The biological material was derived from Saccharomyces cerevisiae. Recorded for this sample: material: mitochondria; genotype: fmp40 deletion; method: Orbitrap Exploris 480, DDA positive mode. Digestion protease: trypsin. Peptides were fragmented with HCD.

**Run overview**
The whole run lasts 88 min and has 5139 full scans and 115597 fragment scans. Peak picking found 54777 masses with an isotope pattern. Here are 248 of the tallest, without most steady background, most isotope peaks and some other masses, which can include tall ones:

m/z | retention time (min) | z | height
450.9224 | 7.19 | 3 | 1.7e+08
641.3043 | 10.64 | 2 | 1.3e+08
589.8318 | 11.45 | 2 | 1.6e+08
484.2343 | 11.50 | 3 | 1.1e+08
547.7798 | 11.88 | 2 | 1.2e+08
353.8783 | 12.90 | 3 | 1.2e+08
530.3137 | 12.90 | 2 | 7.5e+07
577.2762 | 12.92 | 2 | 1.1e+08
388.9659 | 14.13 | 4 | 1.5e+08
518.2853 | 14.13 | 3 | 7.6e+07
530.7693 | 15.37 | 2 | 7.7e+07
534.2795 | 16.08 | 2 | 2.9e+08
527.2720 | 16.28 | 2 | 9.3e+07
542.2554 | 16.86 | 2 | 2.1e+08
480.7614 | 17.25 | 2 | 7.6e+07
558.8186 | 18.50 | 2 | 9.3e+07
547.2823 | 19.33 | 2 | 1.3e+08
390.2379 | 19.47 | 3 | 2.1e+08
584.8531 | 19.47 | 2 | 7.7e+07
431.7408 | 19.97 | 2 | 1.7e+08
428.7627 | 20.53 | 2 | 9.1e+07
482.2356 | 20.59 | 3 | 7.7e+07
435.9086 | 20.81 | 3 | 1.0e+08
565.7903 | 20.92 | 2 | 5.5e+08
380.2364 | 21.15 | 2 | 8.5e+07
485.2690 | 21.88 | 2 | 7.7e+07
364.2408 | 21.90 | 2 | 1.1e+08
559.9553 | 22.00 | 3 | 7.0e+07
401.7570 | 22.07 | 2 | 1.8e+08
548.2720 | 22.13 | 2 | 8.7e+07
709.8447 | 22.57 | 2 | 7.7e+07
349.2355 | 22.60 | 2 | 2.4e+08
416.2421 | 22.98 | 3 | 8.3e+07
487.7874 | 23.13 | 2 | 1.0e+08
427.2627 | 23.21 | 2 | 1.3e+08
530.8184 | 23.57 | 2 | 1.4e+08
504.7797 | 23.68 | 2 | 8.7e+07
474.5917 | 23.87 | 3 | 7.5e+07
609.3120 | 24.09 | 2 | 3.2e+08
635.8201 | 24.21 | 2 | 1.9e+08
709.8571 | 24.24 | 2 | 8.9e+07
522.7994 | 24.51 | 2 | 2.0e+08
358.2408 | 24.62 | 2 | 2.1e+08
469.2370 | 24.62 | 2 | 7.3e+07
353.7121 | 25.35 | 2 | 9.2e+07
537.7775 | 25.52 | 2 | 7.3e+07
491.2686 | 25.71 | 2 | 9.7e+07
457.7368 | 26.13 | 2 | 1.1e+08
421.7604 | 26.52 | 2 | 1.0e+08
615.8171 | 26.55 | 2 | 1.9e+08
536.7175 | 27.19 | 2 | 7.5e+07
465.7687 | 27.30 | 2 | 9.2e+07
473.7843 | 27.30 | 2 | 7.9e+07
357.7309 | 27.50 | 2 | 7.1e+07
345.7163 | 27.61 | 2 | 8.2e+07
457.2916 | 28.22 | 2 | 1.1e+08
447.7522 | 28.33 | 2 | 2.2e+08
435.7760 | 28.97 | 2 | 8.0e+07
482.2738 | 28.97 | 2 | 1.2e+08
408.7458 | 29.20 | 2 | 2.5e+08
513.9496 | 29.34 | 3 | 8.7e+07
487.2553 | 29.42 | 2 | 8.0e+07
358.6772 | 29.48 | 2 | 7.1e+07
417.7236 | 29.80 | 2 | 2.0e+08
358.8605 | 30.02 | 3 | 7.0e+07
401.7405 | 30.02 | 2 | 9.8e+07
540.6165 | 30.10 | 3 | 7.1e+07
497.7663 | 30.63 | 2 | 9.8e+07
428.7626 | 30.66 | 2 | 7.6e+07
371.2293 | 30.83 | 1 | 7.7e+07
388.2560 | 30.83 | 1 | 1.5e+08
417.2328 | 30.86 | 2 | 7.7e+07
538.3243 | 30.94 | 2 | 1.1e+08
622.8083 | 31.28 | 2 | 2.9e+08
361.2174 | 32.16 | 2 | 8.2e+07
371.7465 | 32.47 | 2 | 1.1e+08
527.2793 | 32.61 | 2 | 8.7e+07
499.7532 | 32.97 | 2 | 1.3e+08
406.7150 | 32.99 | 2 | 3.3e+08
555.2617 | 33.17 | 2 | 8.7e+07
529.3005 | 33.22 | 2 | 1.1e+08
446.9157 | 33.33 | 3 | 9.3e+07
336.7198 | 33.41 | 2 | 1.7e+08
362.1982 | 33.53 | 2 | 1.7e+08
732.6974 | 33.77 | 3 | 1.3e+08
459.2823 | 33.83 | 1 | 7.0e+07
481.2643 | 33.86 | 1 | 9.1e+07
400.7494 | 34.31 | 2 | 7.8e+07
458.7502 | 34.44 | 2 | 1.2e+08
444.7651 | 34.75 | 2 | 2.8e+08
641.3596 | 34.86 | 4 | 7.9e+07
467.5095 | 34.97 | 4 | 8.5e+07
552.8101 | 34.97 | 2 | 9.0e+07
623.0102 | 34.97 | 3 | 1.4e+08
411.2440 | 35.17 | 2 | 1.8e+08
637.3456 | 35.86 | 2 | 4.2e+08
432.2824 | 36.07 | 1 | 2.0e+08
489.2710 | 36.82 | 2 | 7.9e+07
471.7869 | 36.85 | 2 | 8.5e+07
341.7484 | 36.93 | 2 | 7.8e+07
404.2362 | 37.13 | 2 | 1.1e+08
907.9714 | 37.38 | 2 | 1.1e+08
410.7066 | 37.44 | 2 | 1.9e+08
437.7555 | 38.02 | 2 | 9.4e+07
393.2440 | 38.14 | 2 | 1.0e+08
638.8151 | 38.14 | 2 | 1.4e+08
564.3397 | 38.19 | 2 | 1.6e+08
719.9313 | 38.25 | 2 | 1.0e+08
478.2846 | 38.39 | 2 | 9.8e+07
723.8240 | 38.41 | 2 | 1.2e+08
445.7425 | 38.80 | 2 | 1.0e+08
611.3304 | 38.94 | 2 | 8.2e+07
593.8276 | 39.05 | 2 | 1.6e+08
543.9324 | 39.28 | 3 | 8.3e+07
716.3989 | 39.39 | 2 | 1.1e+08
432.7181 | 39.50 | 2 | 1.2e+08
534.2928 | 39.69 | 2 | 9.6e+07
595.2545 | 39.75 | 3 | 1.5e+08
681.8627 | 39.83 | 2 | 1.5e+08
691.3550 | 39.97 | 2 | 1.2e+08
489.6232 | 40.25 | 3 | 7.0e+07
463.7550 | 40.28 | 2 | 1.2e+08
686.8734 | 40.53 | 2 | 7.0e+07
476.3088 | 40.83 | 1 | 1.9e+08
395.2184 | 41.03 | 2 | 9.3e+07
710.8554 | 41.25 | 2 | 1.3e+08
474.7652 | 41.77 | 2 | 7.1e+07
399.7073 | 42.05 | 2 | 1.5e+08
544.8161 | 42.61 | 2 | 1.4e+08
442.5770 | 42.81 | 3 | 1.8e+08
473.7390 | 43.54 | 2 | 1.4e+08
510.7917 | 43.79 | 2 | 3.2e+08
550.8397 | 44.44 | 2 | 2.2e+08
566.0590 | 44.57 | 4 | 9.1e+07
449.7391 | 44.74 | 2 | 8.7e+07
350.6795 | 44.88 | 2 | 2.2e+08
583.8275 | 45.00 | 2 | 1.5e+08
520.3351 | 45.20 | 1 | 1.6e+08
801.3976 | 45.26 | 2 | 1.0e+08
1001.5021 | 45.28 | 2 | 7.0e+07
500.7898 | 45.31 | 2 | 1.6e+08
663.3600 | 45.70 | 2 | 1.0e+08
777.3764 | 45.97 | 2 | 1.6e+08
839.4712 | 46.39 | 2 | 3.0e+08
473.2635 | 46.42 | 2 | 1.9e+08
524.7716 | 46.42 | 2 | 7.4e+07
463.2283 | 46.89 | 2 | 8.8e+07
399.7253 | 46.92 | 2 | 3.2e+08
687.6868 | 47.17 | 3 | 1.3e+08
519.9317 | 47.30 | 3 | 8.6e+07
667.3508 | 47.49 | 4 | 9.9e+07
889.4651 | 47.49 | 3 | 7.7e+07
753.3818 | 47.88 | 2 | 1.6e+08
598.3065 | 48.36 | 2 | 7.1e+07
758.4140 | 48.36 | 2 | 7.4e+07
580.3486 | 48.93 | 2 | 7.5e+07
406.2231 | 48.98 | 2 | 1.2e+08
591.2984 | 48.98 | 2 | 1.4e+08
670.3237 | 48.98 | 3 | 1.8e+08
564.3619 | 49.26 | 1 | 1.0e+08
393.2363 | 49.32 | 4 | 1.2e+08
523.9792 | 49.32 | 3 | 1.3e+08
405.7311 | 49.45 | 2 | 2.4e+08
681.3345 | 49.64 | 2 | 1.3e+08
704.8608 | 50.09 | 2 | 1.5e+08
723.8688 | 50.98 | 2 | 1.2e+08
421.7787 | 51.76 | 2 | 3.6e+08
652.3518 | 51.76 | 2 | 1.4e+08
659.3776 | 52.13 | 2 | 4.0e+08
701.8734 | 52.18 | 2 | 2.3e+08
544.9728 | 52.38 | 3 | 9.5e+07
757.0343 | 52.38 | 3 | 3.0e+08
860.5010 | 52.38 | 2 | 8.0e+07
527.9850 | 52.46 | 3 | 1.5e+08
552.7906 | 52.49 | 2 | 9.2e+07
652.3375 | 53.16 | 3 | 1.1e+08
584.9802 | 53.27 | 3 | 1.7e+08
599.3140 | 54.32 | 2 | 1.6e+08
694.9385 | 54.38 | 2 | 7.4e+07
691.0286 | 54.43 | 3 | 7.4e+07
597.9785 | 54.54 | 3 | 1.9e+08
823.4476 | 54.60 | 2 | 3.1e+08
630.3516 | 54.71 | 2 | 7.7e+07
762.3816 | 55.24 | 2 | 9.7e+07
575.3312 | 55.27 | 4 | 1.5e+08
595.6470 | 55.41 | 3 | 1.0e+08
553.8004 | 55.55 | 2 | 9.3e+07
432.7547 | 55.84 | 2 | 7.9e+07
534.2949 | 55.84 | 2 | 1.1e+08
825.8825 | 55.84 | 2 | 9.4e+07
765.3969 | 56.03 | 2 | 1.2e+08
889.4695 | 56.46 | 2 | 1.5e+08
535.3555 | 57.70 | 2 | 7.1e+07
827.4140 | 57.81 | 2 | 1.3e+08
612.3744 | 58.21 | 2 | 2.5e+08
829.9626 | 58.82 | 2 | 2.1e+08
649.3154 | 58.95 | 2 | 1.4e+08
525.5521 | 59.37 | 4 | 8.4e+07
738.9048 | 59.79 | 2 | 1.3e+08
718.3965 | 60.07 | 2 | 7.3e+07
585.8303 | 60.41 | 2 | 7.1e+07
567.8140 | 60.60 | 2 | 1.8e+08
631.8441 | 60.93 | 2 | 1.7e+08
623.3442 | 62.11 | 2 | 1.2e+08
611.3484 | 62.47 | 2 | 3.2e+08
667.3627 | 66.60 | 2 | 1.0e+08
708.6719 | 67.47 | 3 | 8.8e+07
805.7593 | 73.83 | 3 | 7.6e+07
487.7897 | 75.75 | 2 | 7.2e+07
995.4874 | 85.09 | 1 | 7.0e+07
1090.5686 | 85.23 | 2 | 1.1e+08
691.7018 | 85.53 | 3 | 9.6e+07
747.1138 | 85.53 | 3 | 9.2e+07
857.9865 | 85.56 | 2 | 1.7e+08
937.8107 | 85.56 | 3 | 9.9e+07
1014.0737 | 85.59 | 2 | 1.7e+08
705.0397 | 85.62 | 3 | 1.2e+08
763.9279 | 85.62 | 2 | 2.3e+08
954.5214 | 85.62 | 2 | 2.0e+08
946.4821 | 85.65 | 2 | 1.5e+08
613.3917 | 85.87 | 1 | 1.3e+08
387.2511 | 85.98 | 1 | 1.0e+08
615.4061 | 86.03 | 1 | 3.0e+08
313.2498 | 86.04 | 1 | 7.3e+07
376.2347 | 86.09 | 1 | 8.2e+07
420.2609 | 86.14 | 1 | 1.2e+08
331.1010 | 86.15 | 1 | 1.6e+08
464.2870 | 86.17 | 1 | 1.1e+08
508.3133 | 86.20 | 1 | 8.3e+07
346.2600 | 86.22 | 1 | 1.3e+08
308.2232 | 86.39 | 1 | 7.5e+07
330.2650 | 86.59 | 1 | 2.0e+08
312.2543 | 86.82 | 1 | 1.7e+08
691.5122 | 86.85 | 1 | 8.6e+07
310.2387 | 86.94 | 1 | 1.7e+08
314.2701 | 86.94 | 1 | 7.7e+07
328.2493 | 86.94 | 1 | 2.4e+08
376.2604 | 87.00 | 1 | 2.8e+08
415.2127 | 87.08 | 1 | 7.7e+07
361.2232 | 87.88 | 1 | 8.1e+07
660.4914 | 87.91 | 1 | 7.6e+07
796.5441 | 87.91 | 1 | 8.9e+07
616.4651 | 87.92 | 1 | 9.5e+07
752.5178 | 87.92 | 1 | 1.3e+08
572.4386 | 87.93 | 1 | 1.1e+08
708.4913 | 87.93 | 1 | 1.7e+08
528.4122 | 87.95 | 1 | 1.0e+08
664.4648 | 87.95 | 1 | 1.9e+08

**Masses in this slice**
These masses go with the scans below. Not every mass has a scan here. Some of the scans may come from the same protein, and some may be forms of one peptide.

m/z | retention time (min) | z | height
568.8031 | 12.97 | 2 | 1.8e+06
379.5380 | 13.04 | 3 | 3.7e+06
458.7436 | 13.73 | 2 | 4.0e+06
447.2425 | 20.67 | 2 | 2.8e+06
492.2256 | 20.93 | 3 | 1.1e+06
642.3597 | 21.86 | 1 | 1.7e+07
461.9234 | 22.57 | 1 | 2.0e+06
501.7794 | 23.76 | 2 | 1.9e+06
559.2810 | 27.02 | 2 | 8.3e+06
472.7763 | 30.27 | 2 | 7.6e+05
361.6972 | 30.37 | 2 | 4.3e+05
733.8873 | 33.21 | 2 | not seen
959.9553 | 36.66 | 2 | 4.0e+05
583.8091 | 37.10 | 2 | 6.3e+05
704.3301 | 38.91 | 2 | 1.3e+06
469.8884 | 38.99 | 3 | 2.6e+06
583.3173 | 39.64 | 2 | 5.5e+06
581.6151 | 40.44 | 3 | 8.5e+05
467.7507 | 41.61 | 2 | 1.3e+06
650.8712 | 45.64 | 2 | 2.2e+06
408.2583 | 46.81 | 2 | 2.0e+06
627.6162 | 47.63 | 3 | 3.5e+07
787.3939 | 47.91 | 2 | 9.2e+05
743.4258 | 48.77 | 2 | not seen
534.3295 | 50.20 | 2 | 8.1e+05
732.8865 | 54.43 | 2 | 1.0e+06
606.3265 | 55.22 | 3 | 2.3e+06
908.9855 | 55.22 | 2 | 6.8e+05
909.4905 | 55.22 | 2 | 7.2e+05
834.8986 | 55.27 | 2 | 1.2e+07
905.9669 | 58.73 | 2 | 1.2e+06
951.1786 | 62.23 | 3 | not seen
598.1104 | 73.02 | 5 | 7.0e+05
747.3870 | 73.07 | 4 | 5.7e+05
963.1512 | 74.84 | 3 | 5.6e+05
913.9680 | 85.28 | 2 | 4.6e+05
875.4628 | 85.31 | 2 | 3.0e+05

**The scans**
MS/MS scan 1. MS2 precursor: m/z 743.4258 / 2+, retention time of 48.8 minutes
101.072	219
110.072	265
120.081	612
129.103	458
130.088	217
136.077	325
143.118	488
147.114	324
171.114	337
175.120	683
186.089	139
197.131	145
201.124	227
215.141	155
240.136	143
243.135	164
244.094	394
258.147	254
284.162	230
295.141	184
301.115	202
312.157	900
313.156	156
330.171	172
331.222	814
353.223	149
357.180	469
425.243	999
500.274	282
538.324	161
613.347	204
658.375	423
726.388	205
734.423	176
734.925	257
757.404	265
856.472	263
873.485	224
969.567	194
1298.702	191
Potential peptides: {"AVSLEIVNITDRR": 0.99}
Protein: Glutaredoxin-like protein YDR286C (YDR286C, Q05530)
Fragment annotation:
143.118  a2+
171.114  b2+
175.120  y1+
197.131  int. IT-H2O
201.124  int. SL
215.141  int. IT
240.136  b3-H2O+
243.135  int. LE
258.147  b3+
312.157  int. SLE-H2O
330.171  int. SLE
331.222  y2+
353.223  b4-H2O+
500.274  b5+
658.375  y11++
734.423  p-H2O++
734.925  p-H2O++ isotope
757.404  y6-NH3+
856.472  y7-NH3+
873.485  y7+
1298.702  y11-NH3+

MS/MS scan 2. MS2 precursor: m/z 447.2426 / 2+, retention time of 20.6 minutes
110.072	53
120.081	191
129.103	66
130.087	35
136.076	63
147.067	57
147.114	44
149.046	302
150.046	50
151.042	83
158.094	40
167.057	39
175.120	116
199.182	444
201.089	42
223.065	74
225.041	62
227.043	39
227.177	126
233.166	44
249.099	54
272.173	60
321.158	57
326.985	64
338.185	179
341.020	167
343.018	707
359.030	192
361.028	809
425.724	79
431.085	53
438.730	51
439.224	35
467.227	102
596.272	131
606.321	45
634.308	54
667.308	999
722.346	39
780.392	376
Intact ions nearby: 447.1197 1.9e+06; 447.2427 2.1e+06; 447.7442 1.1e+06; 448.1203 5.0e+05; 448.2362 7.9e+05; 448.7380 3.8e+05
Potential peptides: {"ILAEEYR": 0.99}
Protein: Hexaprenyl pyrophosphate synthase, mitochondrial (COQ1, P18900)
Fragment annotation:
136.076  imm Y
158.094  y1-NH3+
175.120  y1+
199.182  a2+
201.089  int. AE
227.177  b2+
321.158  y2-NH3+
338.185  y2+
438.730  p-NH3++
467.227  y3+
596.272  y4+
667.308  y5+
780.392  y6+

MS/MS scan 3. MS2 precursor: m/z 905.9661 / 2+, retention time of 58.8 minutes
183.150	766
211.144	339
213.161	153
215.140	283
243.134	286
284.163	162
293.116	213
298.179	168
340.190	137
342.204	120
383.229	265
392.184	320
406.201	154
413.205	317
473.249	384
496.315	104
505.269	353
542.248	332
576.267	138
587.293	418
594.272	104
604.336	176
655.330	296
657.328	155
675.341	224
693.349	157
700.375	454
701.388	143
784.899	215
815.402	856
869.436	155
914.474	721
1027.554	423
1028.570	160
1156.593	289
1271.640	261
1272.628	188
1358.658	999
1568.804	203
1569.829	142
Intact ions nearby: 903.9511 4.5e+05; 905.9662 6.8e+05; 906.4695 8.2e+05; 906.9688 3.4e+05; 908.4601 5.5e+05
Potential peptides: {"LEPISDELVDINPNSR": 0.99}
Protein: Mitochondrial distribution and morphology protein 10 (MDM10, P18409)
Fragment annotation:
183.150  int. PI-CO
211.144  int. PI
213.161  int. LV
215.140  a2+
243.134  b2+
298.179  int. PIS
340.190  b3+
342.204  int. ELV
413.205  int. PISD
473.249  y4+
505.269  y9-H2O++
542.248  int. PISDE
587.293  y5+
655.330  b6+
700.375  y6+
784.899  y14++
815.402  y7+
914.474  y8+
1027.554  y9+
1156.593  y10+
1271.640  y11+
1358.658  y12+
1568.804  y14+

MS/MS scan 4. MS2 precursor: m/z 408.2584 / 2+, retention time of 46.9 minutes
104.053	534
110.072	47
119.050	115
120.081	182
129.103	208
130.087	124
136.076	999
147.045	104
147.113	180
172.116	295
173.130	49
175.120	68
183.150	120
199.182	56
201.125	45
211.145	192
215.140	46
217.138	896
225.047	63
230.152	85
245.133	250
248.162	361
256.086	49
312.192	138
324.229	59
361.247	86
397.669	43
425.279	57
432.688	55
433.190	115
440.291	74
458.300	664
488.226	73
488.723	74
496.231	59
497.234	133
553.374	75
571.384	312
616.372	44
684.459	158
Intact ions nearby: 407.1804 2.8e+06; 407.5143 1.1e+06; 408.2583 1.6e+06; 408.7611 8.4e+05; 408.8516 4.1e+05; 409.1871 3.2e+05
Potential peptides: {"MLLPLTK": 0.99}
Protein: Protoporphyrinogen oxidase (HEM14, P40012)
Fragment annotation:
104.053  imm M
129.103  y1-H2O+
130.087  y1-NH3+
147.113  y1+
183.150  int. LP-CO
211.145  int. LP
215.140  int. LT
217.138  a2+
230.152  y2-H2O+
245.133  b2+
248.162  y2+
312.192  int. PLT
324.229  int. LLP
361.247  y3+
425.279  int. LPLT
440.291  y4-H2O+
458.300  y4+
553.374  y5-H2O+
571.384  y5+

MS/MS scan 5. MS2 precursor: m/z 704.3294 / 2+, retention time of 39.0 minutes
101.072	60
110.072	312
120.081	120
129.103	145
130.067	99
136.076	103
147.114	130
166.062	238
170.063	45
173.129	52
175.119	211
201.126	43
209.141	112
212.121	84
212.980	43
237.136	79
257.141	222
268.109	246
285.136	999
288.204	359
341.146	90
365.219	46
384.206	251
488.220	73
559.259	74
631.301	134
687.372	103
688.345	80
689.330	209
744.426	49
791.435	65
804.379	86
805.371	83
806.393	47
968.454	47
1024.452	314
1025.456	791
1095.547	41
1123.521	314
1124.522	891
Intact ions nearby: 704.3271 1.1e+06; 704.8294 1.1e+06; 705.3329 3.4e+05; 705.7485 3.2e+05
Potential peptides: {"FHVGYDAWQER": 0.99}
Protein: Protoporphyrinogen oxidase (HEM14, P40012)
Fragment annotation:
101.072  imm Q
110.072  imm H
120.081  imm F
136.076  imm Y
175.119  y1+
209.141  int. HV-CO
237.136  int. HV
257.141  a2+
285.136  b2+
384.206  b3+
1024.452  y8+
1123.521  y9+

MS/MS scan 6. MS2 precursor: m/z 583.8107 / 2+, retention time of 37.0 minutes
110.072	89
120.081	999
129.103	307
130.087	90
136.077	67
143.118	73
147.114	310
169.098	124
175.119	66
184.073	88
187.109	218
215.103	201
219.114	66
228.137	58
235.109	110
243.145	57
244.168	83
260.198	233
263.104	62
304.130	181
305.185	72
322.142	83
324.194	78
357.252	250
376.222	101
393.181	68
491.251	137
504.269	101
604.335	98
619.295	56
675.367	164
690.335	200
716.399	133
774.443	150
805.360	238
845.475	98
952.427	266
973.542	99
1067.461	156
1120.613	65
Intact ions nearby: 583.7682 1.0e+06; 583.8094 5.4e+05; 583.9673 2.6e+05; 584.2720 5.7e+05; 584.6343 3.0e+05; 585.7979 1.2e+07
Potential peptides: {"SSFAVALN(deam)AASK": 0.99}
Protein: Hexaprenyl pyrophosphate synthase, mitochondrial (COQ1, P18900)
Fragment annotation:
120.081  imm F
129.103  y1-H2O+
130.087  y1-NH3+
147.114  y1+
219.114  int. FA
235.109  int. SF
304.130  b3-H2O+
305.185  y3+
322.142  b3+
376.222  y4+
393.181  b4+
491.251  y5+
604.335  y6+
675.367  y7+
774.443  y8+
845.475  y9+

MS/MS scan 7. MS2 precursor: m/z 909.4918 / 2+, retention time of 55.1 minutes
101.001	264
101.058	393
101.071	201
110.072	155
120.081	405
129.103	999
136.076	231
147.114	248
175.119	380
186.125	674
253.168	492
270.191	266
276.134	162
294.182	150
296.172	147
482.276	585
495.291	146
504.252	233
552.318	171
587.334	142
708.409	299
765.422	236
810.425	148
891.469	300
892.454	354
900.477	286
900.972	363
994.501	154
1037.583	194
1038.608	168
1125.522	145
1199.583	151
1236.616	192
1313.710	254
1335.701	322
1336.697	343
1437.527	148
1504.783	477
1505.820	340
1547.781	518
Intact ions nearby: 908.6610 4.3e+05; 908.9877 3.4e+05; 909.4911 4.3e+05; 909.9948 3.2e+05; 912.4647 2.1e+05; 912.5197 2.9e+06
Potential peptides: {"LRPDVEITLFESQNR via the M+1 peak": 0.99}
Protein: Protoporphyrinogen oxidase (HEM14, P40012)
Fragment annotation:
101.071  imm Q
120.081  imm F
175.119  y1+
253.168  b2-NH3+
270.191  b2+
482.276  b4+
504.252  y4+
900.477  p-NH3++
900.972  p-NH3++ isotope
994.501  y8+
1037.583  b9+
1236.616  y10+
1313.710  b11+
1335.701  y11+
1336.697  y11+ isotope
1547.781  y13+

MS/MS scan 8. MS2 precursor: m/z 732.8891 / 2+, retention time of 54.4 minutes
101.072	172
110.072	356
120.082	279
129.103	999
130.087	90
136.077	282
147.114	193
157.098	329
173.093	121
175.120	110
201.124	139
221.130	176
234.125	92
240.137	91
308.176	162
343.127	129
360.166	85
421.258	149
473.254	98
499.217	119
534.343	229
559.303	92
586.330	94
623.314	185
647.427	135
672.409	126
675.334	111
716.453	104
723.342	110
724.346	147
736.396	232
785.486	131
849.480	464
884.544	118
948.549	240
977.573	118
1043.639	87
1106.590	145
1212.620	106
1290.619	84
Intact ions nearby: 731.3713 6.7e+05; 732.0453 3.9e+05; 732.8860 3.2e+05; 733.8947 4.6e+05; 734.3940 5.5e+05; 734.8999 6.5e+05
Potential peptides: {"GVSDGTVLIM(ox)DTLK": 0.90}
Protein: Protoporphyrinogen oxidase (HEM14, P40012)
Fragment annotation:
129.103  a2+
130.087  y1-NH3+
147.114  y1+
157.098  b2+
499.217  b6-H2O+
623.314  y5+
736.396  y6+
785.486  y7-CH4SO+
849.480  y7+
948.549  y8+

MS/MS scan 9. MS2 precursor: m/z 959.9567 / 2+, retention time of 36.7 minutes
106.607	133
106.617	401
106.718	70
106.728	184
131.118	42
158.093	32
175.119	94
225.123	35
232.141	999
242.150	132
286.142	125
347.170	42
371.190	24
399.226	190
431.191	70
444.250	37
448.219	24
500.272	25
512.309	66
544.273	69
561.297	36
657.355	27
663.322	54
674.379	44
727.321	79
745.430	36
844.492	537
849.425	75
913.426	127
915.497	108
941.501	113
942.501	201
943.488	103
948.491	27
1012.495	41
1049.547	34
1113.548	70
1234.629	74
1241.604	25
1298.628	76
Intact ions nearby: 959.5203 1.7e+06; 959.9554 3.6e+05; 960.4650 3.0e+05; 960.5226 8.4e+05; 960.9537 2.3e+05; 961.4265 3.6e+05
Potential peptides: {"LQESYGQTVSVGGM(ox)GFSR": 0.99}
Protein: Protoporphyrinogen oxidase (HEM14, P40012)
Fragment annotation:
158.093  y1-NH3+
175.119  y1+
225.123  b2-NH3+
242.150  b2+
371.190  b3+
448.219  y9-H2O++
663.322  y7-CH4SO+
727.321  y7+
849.425  y9-CH4SO+
913.426  y9+
948.491  y10-CH4SO+
1012.495  y10+
1049.547  y11-CH4SO+
1113.548  y11+
1234.629  y13-CH4SO+
1241.604  y12+
1298.628  y13+

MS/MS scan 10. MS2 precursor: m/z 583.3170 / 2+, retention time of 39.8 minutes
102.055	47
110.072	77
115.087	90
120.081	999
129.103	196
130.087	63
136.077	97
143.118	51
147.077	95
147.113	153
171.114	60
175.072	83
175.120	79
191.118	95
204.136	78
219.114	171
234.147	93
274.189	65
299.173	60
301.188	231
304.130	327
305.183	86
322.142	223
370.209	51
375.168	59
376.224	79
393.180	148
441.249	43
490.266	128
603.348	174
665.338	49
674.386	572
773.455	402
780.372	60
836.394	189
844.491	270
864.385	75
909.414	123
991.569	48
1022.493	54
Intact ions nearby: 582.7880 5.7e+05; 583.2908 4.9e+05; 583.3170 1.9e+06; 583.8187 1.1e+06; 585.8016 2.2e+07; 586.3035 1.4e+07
Compared with scan 6, the neutral mass is about 0.99 Da lighter. The peaks in common include scan 6's b3+, b4+, y1+, y3+ and y4+. Moved by the same mass: that scan's y5+ to 490.266, y6+ to 603.348, y7+ to 674.386, y8+ to 773.455, y9+ to 844.491.
Potential peptides: {"SSFAVALNAASK": 0.99}
Protein: Hexaprenyl pyrophosphate synthase, mitochondrial (COQ1, P18900)
Fragment annotation:
120.081  imm F
129.103  y1-H2O+
130.087  y1-NH3+
143.118  int. AV-CO
147.077  a2+
147.113  y1+
171.114  int. AV
175.072  b2+
191.118  int. FA-CO
219.114  int. FA
234.147  y2+
299.173  int. ALN
304.130  b3-H2O+
305.183  y3+
322.142  b3+
370.209  int. ALNA
375.168  b4-H2O+
376.224  y4+
393.180  b4+
490.266  y5+
603.348  y6+
674.386  y7+
773.455  y8+
844.491  y9+
991.569  y10+

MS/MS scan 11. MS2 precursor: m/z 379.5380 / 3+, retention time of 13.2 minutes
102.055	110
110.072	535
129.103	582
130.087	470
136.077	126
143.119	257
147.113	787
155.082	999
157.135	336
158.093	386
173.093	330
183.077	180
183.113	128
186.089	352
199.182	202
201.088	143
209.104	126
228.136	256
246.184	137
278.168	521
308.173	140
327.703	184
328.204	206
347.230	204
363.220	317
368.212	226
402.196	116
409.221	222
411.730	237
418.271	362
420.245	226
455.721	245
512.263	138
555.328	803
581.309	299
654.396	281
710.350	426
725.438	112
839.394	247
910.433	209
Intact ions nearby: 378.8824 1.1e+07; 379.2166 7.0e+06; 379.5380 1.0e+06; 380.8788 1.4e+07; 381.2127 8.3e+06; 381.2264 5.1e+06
Compared with scan 2, this peptide measures about 243.12 Da heavier. Shifted by that mass: scan 2's y2+ to 581.309 (y4+ here), y3+ to 710.350 (y5+ here), y4+ to 839.394 (y6+ here), y5+ to 910.433 (y7+ here).
Potential peptides: {"ILAEEYRDK": 0.99}
Protein: Hexaprenyl pyrophosphate synthase, mitochondrial (COQ1, P18900)
Fragment annotation:
102.055  imm E
129.103  y1-H2O+
130.087  y1-NH3+
136.077  imm Y
147.113  y1+
199.182  a2+
455.721  y7++
512.263  y8++
581.309  y4+
710.350  y5+
839.394  y6+
910.433  y7+

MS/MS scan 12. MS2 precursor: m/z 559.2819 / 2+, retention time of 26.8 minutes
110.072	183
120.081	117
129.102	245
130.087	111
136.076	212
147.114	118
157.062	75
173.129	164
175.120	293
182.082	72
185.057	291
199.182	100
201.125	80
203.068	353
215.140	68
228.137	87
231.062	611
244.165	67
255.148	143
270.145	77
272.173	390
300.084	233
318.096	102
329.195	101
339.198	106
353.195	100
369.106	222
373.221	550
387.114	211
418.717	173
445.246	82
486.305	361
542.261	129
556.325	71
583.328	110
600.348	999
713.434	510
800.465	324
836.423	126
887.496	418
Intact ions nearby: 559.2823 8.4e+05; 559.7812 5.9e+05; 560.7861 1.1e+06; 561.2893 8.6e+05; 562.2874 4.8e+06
Potential peptides: {"DDSSLNITPR": 0.99}
Protein: Large ribosomal subunit protein uL2m (RML2, P32611)
Fragment annotation:
173.129  int. SL-CO
175.120  y1+
201.125  int. SL
203.068  a2+
215.140  int. IT
228.137  int. LN
231.062  b2+
255.148  y2-NH3+
272.173  y2+
300.084  b3-H2O+
318.096  b3+
373.221  y3+
387.114  b4-H2O+
486.305  y4+
583.328  y5-NH3+
600.348  y5+
713.434  y6+
800.465  y7+
887.496  y8+

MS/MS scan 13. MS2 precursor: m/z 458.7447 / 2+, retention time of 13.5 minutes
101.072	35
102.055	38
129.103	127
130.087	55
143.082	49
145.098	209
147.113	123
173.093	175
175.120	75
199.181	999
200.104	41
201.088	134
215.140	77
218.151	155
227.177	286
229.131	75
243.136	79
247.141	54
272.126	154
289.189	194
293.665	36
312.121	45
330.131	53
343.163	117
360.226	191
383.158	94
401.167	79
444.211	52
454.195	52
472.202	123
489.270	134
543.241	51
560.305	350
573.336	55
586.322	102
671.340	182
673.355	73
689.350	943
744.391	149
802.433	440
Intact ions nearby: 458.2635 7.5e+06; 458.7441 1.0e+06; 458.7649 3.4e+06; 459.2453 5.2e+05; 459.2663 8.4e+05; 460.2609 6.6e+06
Potential peptides: {"FLLDPSD(-h2o)K": 0.20, "FLLDPS(-h2o)DK": 0.10}
Protein: Protoporphyrinogen oxidase (HEM14, P40012), if the peptide is right
Fragment annotation for the first candidate:
129.103  y1-H2O+
130.087  y1-NH3+
147.113  y1+
272.126  y5++
489.270  b4+
543.241  y5+
586.322  b5+
673.355  b6+

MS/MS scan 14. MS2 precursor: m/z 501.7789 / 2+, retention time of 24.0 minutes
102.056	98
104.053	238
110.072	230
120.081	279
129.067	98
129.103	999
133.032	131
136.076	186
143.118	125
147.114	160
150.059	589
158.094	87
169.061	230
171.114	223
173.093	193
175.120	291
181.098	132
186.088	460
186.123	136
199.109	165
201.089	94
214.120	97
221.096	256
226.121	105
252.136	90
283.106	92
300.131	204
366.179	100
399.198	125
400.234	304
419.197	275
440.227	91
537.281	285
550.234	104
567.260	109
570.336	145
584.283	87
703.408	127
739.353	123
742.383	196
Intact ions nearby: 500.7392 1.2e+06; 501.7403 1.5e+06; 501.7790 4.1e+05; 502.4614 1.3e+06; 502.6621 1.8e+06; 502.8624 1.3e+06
Potential peptides: {"EAVIQSIDK": 0.90}
Protein: Protoporphyrinogen oxidase (HEM14, P40012)
Fragment annotation:
102.056  a1+
129.103  y1-H2O+
147.114  y1+
173.093  a2+
201.089  b2+
703.408  y6+

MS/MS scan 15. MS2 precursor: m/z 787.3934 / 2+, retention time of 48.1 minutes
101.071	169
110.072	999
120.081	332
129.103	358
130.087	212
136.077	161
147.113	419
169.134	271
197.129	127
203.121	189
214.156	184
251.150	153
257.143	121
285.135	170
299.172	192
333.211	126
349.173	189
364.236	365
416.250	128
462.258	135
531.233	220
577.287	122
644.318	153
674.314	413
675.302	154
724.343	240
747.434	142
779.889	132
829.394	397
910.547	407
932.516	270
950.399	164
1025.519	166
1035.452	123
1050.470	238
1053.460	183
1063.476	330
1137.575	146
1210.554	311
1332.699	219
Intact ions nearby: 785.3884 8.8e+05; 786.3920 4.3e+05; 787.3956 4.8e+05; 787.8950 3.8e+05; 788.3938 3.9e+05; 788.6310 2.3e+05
Potential peptides: {"ILHFLEEDDISDK": 0.99}
Protein: Glutaredoxin-like protein YDR286C (YDR286C, Q05530)
Fragment annotation:
110.072  imm H
120.081  imm F
129.103  y1-H2O+
130.087  y1-NH3+
147.113  y1+
251.150  int. LH
257.143  int. HF-CO
285.135  int. HF
349.173  y3+
364.236  b3+
462.258  y4+
577.287  y5+
674.314  y11++
950.399  y8+
1063.476  y9+
1210.554  y10+

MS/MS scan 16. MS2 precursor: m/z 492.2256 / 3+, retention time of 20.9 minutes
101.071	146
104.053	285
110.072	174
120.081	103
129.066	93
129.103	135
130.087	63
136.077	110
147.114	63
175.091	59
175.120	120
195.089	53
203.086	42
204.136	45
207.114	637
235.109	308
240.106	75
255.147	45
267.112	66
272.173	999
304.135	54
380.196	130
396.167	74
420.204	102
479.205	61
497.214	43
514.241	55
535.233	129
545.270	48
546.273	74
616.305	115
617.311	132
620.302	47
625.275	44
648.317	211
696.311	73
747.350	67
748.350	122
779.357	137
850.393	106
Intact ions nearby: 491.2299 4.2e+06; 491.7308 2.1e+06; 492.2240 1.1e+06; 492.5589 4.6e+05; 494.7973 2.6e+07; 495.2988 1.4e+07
Potential peptides: {"HGSNTQAMIDNMR": 0.99}
Protein: Protoporphyrinogen oxidase (HEM14, P40012)
Fragment annotation:
101.071  imm Q
104.053  imm M
110.072  imm H
175.120  y1+
195.089  b2+
240.106  b5-H2O++
304.135  b6-H2O++
396.167  b4+
420.204  y3+
479.205  b5-H2O+
497.214  b5+
535.233  y4+
625.275  b6+
648.317  y5+
696.311  b7+
779.357  y6+
850.393  y7+

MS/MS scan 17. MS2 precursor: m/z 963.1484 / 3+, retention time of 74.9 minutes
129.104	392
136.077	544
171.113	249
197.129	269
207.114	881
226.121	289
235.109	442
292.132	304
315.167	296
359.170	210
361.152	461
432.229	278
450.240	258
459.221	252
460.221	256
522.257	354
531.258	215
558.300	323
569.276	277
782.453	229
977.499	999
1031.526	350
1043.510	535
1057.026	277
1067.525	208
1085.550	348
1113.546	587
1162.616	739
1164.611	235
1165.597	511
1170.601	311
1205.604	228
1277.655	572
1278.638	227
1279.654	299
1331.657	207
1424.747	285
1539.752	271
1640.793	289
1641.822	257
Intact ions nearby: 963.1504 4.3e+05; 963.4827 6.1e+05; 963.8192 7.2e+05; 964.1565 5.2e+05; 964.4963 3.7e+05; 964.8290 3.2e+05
Potential peptides: {"AYGSVALGGPFNLTDFN(deam)GKPFTEENLK": 0.90}
Protein: Protein SCO2, mitochondrial (SCO2, P38072)
Fragment annotation:
129.104  y1-H2O+
136.077  imm Y
171.113  int. VA
207.114  a2+
235.109  b2+
292.132  b3+
315.167  int. GSVA
361.152  b4-H2O+
460.221  b5-H2O+
531.258  b6-H2O+
977.499  y8+
1113.546  y20++
1162.616  y10+
1205.604  y22++
1277.655  y11+
1539.752  y13+
1640.793  y14+

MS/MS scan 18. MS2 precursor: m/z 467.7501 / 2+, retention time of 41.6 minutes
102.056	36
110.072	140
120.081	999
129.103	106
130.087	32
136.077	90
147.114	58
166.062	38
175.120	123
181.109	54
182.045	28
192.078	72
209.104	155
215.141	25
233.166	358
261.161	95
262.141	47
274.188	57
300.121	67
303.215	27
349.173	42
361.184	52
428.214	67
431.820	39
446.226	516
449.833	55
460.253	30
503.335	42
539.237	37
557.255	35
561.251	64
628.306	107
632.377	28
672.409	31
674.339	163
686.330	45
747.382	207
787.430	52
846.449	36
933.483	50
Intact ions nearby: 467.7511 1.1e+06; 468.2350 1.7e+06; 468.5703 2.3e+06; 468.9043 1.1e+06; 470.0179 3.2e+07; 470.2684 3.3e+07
Potential peptides: {"FLLDPSDK": 0.99}
Protein: Protoporphyrinogen oxidase (HEM14, P40012)
Fragment annotation:
120.081  imm F
129.103  y1-H2O+
130.087  y1-NH3+
147.114  y1+
233.166  a2+
261.161  b2+
262.141  y2+
300.121  int. DPS
349.173  y3+
428.214  y4-H2O+
446.226  y4+
561.251  y5+
674.339  y6+
787.430  y7+

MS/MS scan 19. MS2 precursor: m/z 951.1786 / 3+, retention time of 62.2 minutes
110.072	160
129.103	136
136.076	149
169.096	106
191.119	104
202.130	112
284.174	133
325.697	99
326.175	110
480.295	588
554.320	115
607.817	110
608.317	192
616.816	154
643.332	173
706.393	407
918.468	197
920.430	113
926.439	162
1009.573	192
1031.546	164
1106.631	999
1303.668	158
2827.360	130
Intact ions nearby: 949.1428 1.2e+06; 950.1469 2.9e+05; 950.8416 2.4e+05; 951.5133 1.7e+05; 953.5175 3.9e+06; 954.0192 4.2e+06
Potential peptides: {"LLHENVPDLNSAVNDIPSTLDIPVHK via the M+1 peak": 0.90}
Protein: Mitochondrial distribution and morphology protein 10 (MDM10, P18409)
Fragment annotation:
110.072  imm H
129.103  y1-H2O+
284.174  y2+
326.175  int. PDL
480.295  y4+
607.817  b11-H2O++
608.317  b11-H2O++ isotope
616.816  b11++
643.332  b12-H2O++
706.393  b6+
918.468  b8+
1009.573  y9+
1031.546  b9+
1106.631  y10+
1303.668  b12+

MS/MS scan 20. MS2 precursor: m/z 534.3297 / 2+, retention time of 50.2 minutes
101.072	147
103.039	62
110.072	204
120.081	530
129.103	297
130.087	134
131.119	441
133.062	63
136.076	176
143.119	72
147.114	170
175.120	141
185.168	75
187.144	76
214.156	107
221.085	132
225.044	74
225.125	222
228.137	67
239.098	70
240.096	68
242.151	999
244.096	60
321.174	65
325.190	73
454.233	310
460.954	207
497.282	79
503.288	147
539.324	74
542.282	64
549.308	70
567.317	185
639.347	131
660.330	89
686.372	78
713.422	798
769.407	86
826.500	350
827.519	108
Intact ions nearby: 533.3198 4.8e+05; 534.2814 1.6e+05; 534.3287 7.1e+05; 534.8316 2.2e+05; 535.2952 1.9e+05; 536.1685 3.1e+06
Potential peptides: {"LQIPLNEIK": 0.98}
Protein: Membrane-anchored lipid-binding protein LAM6 (LAM6, Q08001)
Fragment annotation:
101.072  imm Q
129.103  y1-H2O+
130.087  y1-NH3+
147.114  y1+
214.156  a2+
225.125  b2-NH3+
228.137  int. LN
242.151  b2+
244.096  int. NE
325.190  int. PLN
454.233  int. PLNE
503.288  y4+
567.317  int. PLNEI
713.422  y6+
826.500  y7+

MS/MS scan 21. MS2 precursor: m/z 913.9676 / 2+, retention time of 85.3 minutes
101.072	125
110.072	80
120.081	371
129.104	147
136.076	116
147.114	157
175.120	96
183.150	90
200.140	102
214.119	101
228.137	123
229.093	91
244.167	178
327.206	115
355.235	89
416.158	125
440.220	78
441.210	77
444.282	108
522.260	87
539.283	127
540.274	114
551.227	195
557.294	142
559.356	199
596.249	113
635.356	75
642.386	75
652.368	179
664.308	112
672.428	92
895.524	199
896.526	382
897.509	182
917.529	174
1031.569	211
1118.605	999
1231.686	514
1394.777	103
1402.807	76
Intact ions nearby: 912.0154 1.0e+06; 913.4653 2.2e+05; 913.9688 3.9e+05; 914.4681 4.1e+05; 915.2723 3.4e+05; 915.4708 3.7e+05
Potential peptides: {"FGNNYISNNMISALLR": 0.90}
Protein: Protoporphyrinogen oxidase (HEM14, P40012)
Fragment annotation:
120.081  imm F
136.076  imm Y
175.120  y1+
229.093  int. NN
416.158  b4-NH3+
559.356  y5+
596.249  b5+
917.529  y8+
1031.569  y9+
1118.605  y10+
1231.686  y11+

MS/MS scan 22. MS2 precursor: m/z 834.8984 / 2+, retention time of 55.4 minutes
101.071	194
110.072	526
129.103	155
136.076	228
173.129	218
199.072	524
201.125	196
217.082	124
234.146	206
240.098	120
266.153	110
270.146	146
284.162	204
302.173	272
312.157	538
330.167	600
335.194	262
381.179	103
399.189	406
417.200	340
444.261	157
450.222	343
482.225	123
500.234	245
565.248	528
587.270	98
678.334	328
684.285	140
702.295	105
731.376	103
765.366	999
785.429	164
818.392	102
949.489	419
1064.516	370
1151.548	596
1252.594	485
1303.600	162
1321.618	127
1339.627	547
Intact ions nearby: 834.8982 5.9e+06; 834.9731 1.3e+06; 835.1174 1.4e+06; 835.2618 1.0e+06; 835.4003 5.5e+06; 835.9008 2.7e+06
Potential peptides: {"(ac)-SSLSTSDLASLDDTSK": 0.99}
Protein: Mitochondrial import inner membrane translocase subunit TIM8 (TIM8, P57744)
Fragment annotation:
129.103  y1-H2O+
173.129  int. SL-CO
199.072  b2-H2O+
201.125  int. SL
217.082  b2+
234.146  y2+
302.173  a3+
312.157  b3-H2O+
330.167  b3+
335.194  y3+
399.189  b4-H2O+
417.200  b4+
450.222  y4+
500.234  b5-H2O+
565.248  y5+
587.270  b6-H2O+
678.334  y6+
702.295  b7-H2O+
765.366  y7+
818.392  y8-H2O+
949.489  y9+
1064.516  y10+
1151.548  y11+
1252.594  y12+
1321.618  y13-H2O+
1339.627  y13+

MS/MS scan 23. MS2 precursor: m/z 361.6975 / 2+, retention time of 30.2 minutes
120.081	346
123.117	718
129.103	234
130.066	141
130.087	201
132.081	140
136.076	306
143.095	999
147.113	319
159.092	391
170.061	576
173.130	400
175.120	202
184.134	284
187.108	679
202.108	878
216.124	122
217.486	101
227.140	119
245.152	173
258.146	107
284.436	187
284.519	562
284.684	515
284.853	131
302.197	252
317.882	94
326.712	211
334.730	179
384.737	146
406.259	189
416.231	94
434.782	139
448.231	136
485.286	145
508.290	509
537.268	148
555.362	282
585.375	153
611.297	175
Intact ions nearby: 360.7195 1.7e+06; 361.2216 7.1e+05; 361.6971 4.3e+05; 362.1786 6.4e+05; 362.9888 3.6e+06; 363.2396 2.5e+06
Potential peptides: unknown

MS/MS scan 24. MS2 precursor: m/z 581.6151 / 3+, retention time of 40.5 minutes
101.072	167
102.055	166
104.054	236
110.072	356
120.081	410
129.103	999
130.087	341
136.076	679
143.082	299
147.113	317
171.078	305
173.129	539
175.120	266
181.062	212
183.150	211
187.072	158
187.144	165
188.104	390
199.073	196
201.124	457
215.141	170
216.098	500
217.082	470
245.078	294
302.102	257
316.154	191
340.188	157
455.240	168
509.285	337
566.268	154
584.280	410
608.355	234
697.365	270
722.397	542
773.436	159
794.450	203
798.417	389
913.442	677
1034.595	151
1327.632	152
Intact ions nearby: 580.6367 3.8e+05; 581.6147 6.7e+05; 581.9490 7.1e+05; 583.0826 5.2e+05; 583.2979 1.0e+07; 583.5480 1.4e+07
Potential peptides: {"NTSIDADIDTIENGHK": 0.99}
Protein: Hexaprenyl pyrophosphate synthase, mitochondrial (COQ1, P18900)
Fragment annotation:
102.055  imm E
110.072  imm H
129.103  y1-H2O+
130.087  y1-NH3+
147.113  y1+
188.104  a2+
199.073  b2-NH3+
216.098  b2+
302.102  int. DAD
316.154  int. SID
455.240  y4+
566.268  y5-H2O+
584.280  y5+
697.365  y6+
798.417  y7+
913.442  y8+
1327.632  y12+

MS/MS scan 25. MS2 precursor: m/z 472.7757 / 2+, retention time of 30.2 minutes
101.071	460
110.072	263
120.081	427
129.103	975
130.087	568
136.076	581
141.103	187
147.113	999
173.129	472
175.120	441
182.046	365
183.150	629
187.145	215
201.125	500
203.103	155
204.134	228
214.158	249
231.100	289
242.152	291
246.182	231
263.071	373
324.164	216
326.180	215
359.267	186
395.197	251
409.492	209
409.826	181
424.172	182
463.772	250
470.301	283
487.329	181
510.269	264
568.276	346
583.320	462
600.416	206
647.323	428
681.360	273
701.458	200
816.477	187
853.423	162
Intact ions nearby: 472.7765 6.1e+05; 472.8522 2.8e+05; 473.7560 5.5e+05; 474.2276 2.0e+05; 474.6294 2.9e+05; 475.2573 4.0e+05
Potential peptides: {"QDTLQLVK": 0.99}
Protein: tRNA-dihydrouridine(20) synthase [NAD(P)+] (SMM1, P53720)
Fragment annotation:
101.071  a1+
129.103  y1-H2O+
130.087  y1-NH3+
147.113  y1+
246.182  y2+
359.267  y3+
463.772  p-H2O++
470.301  y4-NH3+
487.329  y4+
568.276  b5-H2O+
600.416  y5+
681.360  b6-H2O+
701.458  y6+
816.477  y7+

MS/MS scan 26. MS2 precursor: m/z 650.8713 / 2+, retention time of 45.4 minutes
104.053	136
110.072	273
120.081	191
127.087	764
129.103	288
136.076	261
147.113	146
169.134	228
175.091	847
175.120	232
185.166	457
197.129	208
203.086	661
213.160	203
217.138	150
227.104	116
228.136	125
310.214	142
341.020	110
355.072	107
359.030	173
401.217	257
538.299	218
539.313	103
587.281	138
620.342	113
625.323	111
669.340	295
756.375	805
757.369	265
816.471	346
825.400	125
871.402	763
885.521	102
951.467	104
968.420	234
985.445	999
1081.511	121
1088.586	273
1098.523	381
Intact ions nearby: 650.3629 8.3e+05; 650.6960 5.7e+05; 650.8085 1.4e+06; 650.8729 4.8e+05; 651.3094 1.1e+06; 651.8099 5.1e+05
Potential peptides: {"IVTGNPVTQIMK": 0.90}
Protein: Protoporphyrinogen oxidase (HEM14, P40012)
Fragment annotation:
104.053  imm M
129.103  y1-H2O+
147.113  y1+
185.166  a2+
213.160  b2+
620.342  y5+
816.471  y7+
1088.586  y10+

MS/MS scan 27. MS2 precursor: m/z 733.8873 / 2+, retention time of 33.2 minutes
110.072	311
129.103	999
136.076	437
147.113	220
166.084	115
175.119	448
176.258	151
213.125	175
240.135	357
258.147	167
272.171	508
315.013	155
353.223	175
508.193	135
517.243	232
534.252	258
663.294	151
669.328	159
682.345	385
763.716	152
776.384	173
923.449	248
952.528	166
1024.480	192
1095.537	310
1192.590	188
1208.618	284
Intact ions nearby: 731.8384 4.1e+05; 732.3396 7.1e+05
Potential peptides: {"KEIATFLEGENSK via the M+1 peak": 0.99}
Protein: Mitochondrial import inner membrane translocase subunit TIM8 (TIM8, P57744)
Fragment annotation:
129.103  y1-H2O+
147.113  y1+
240.135  b2-H2O+
258.147  b2+
353.223  b3-H2O+
534.252  y5+
663.294  y6+
669.328  y12++
776.384  y7+
923.449  y8+
1024.480  y9+
1095.537  y10+
1208.618  y11+

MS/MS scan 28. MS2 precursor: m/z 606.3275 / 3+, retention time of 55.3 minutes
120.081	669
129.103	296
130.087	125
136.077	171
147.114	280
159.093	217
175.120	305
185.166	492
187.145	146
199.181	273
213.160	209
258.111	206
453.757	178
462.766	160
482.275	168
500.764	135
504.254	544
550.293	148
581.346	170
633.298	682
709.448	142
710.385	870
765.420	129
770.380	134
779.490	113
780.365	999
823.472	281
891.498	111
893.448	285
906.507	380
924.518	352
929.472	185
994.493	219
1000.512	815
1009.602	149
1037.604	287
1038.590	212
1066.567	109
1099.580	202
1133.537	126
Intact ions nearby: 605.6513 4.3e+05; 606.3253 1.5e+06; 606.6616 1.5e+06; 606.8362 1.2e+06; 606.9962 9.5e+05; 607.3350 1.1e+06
Potential peptides: {"LRPDVEITLFESQNR": 0.99}
Protein: Protoporphyrinogen oxidase (HEM14, P40012)
Fragment annotation:
120.081  imm F
175.120  y1+
453.757  b8-H2O++
462.766  b8++
482.275  b4+
504.254  y4+
581.346  b5+
633.298  y5+
710.385  b6+
780.365  y6+
823.472  b7+
893.448  y7+
906.507  b8-H2O+
924.518  b8+
994.493  y8+
1009.602  a9+
1037.604  b9+

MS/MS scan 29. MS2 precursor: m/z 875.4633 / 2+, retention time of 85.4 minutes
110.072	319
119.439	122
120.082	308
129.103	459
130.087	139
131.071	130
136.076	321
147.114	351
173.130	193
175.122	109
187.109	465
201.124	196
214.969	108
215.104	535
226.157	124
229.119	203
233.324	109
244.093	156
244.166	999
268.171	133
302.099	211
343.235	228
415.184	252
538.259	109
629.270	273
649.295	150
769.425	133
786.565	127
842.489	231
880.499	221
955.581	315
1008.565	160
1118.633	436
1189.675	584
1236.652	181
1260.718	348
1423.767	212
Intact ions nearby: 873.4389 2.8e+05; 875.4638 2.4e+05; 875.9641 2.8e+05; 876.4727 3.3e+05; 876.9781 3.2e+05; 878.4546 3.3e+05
Potential peptides: {"DVIDADLQGFGYLVPK": 0.99}
Protein: Protoporphyrinogen oxidase (HEM14, P40012)
Fragment annotation:
120.082  imm F
129.103  y1-H2O+
130.087  y1-NH3+
136.076  imm Y
147.114  y1+
187.109  a2+
201.124  int. ID-CO
215.104  b2+
226.157  y2-H2O+
229.119  int. ID
244.166  y2+
302.099  int. DAD
343.235  y3+
415.184  int. IDAD
629.270  b6+
880.499  y8+
1008.565  y9+
1236.652  y11+

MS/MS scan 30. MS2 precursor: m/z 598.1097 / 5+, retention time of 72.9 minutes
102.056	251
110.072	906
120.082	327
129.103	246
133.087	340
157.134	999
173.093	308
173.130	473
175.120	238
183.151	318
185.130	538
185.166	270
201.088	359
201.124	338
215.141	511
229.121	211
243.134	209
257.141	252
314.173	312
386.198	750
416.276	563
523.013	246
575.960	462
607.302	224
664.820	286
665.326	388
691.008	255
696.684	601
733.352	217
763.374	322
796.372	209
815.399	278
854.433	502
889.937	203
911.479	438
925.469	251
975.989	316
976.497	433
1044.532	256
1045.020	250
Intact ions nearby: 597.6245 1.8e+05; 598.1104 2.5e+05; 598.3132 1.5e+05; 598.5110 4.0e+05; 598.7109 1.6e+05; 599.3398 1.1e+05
Potential peptides: {"LAEIVEMIHTASLLHDDVIDHSDTRR": 0.90}
Protein: Hexaprenyl pyrophosphate synthase, mitochondrial (COQ1, P18900)
Fragment annotation:
102.056  imm E
110.072  imm H
157.134  a2+
173.093  int. TA
173.130  int. SL-CO
175.120  y1+
185.130  b2+
201.088  int. AE
201.124  int. SL
215.141  int. EI-CO
229.121  int. VE
243.134  int. EI
314.173  b3+
386.198  y6++
607.302  y10++
664.820  y11++
665.326  y11++ isotope
696.684  y18+++
733.352  y12++
889.937  y15++
925.469  y16++
975.989  y17++
976.497  y17++ isotope
1044.532  y18++

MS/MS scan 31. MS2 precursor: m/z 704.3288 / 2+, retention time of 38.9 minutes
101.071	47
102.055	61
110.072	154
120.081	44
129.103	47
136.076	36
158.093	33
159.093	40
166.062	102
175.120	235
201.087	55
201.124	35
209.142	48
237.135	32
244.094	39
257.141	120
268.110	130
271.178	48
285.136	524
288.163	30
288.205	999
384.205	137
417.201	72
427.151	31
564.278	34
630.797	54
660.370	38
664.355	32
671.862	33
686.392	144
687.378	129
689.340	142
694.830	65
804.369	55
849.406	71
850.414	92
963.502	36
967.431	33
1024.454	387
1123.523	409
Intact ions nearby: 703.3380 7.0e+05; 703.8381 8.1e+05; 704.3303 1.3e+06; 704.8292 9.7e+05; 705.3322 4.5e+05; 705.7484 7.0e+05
The same precursor as scan 5 and at about the same time. Shared peaks include that scan's b2+, b3+, y1+, y8+ and y9+.
Potential peptides: {"FHVGYDAWQER": 0.99}
Protein: Protoporphyrinogen oxidase (HEM14, P40012)
Fragment annotation:
101.071  imm Q
102.055  imm E
110.072  imm H
120.081  imm F
136.076  imm Y
158.093  y1-NH3+
159.093  imm W
175.120  y1+
209.142  int. HV-CO
237.135  int. HV
257.141  a2+
285.136  b2+
384.205  b3+
630.797  y10++
689.340  y5+
804.369  y6+
967.431  y7+
1024.454  y8+
1123.523  y9+

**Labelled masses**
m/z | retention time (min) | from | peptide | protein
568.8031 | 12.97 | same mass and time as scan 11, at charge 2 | ILAEEYRDK | COQ1
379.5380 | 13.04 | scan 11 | ILAEEYRDK | COQ1
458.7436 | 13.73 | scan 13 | FLLDPSD(-h2o)K (only a guess) | HEM14, if the peptide is right
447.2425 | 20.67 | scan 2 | ILAEEYR | COQ1
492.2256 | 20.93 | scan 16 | HGSNTQAMIDNMR | HEM14
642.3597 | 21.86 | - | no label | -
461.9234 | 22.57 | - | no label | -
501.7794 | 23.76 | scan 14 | EAVIQSIDK | HEM14
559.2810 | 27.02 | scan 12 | DDSSLNITPR | RML2
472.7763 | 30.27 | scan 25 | QDTLQLVK | SMM1
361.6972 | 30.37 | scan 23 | no label | -
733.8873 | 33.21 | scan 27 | KEIATFLEGENSK via the M+1 peak | TIM8
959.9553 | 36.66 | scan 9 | LQESYGQTVSVGGM(ox)GFSR | HEM14
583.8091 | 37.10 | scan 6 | SSFAVALN(deam)AASK | COQ1
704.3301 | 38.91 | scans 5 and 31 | FHVGYDAWQER | HEM14
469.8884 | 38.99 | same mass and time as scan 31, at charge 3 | FHVGYDAWQER | HEM14
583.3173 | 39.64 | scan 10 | SSFAVALNAASK | COQ1
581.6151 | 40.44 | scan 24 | NTSIDADIDTIENGHK | COQ1
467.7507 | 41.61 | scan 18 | FLLDPSDK | HEM14
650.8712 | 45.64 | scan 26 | IVTGNPVTQIMK | HEM14
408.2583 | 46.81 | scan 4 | MLLPLTK | HEM14
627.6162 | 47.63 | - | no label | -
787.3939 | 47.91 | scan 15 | ILHFLEEDDISDK | YDR286C
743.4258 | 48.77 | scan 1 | AVSLEIVNITDRR | YDR286C
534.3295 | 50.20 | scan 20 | LQIPLNEIK | LAM6
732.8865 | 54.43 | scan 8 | GVSDGTVLIM(ox)DTLK | HEM14
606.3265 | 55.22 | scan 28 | LRPDVEITLFESQNR | HEM14
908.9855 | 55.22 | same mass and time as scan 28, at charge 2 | LRPDVEITLFESQNR | HEM14
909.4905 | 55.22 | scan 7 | LRPDVEITLFESQNR via the M+1 peak | HEM14
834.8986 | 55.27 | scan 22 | (ac)-SSLSTSDLASLDDTSK | TIM8
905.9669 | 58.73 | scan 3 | LEPISDELVDINPNSR | MDM10
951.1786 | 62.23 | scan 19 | LLHENVPDLNSAVNDIPSTLDIPVHK via the M+1 peak | MDM10
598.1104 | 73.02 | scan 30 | LAEIVEMIHTASLLHDDVIDHSDTRR | COQ1
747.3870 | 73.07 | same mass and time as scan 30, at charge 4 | LAEIVEMIHTASLLHDDVIDHSDTRR | COQ1
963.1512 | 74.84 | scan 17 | AYGSVALGGPFNLTDFN(deam)GKPFTEENLK | SCO2
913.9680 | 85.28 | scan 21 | FGNNYISNNMISALLR | HEM14
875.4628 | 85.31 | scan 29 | DVIDADLQGFGYLVPK | HEM14

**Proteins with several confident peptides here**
- Scans 1 and 15: 2 peptides of Glutaredoxin-like protein YDR286C (YDR286C, Q05530). These scans cover residues 54-66 and 95-107 of its 114 residues.
- Scans 2, 6, 10, 11, 24 and 30: 5 peptides of Hexaprenyl pyrophosphate synthase, mitochondrial (COQ1, P18900). These scans cover residues 23-34, 178-203, 261-276 and 435-443 of its 473 residues.
- Scans 3 and 19: 2 peptides of Mitochondrial distribution and morphology protein 10 (MDM10, P18409). These scans cover residues 331-346 and 350-375 of its 493 residues.
- Scans 4, 5, 7, 8, 9, 14, 16, 18, 21, 26, 28, 29 and 31: 11 peptides of Protoporphyrinogen oxidase (HEM14, P40012). These scans cover residues 1-7, 33-47, 76-89, 94-102, 110-117, 170-185, 211-223, 294-305, 372-387, 487-497 and 502-519 of its 539 residues. Scan 13 may belong here too.
- Scans 22 and 27: 2 peptides of Mitochondrial import inner membrane translocase subunit TIM8 (TIM8, P57744). These scans cover residues 2-30 of its 87 residues.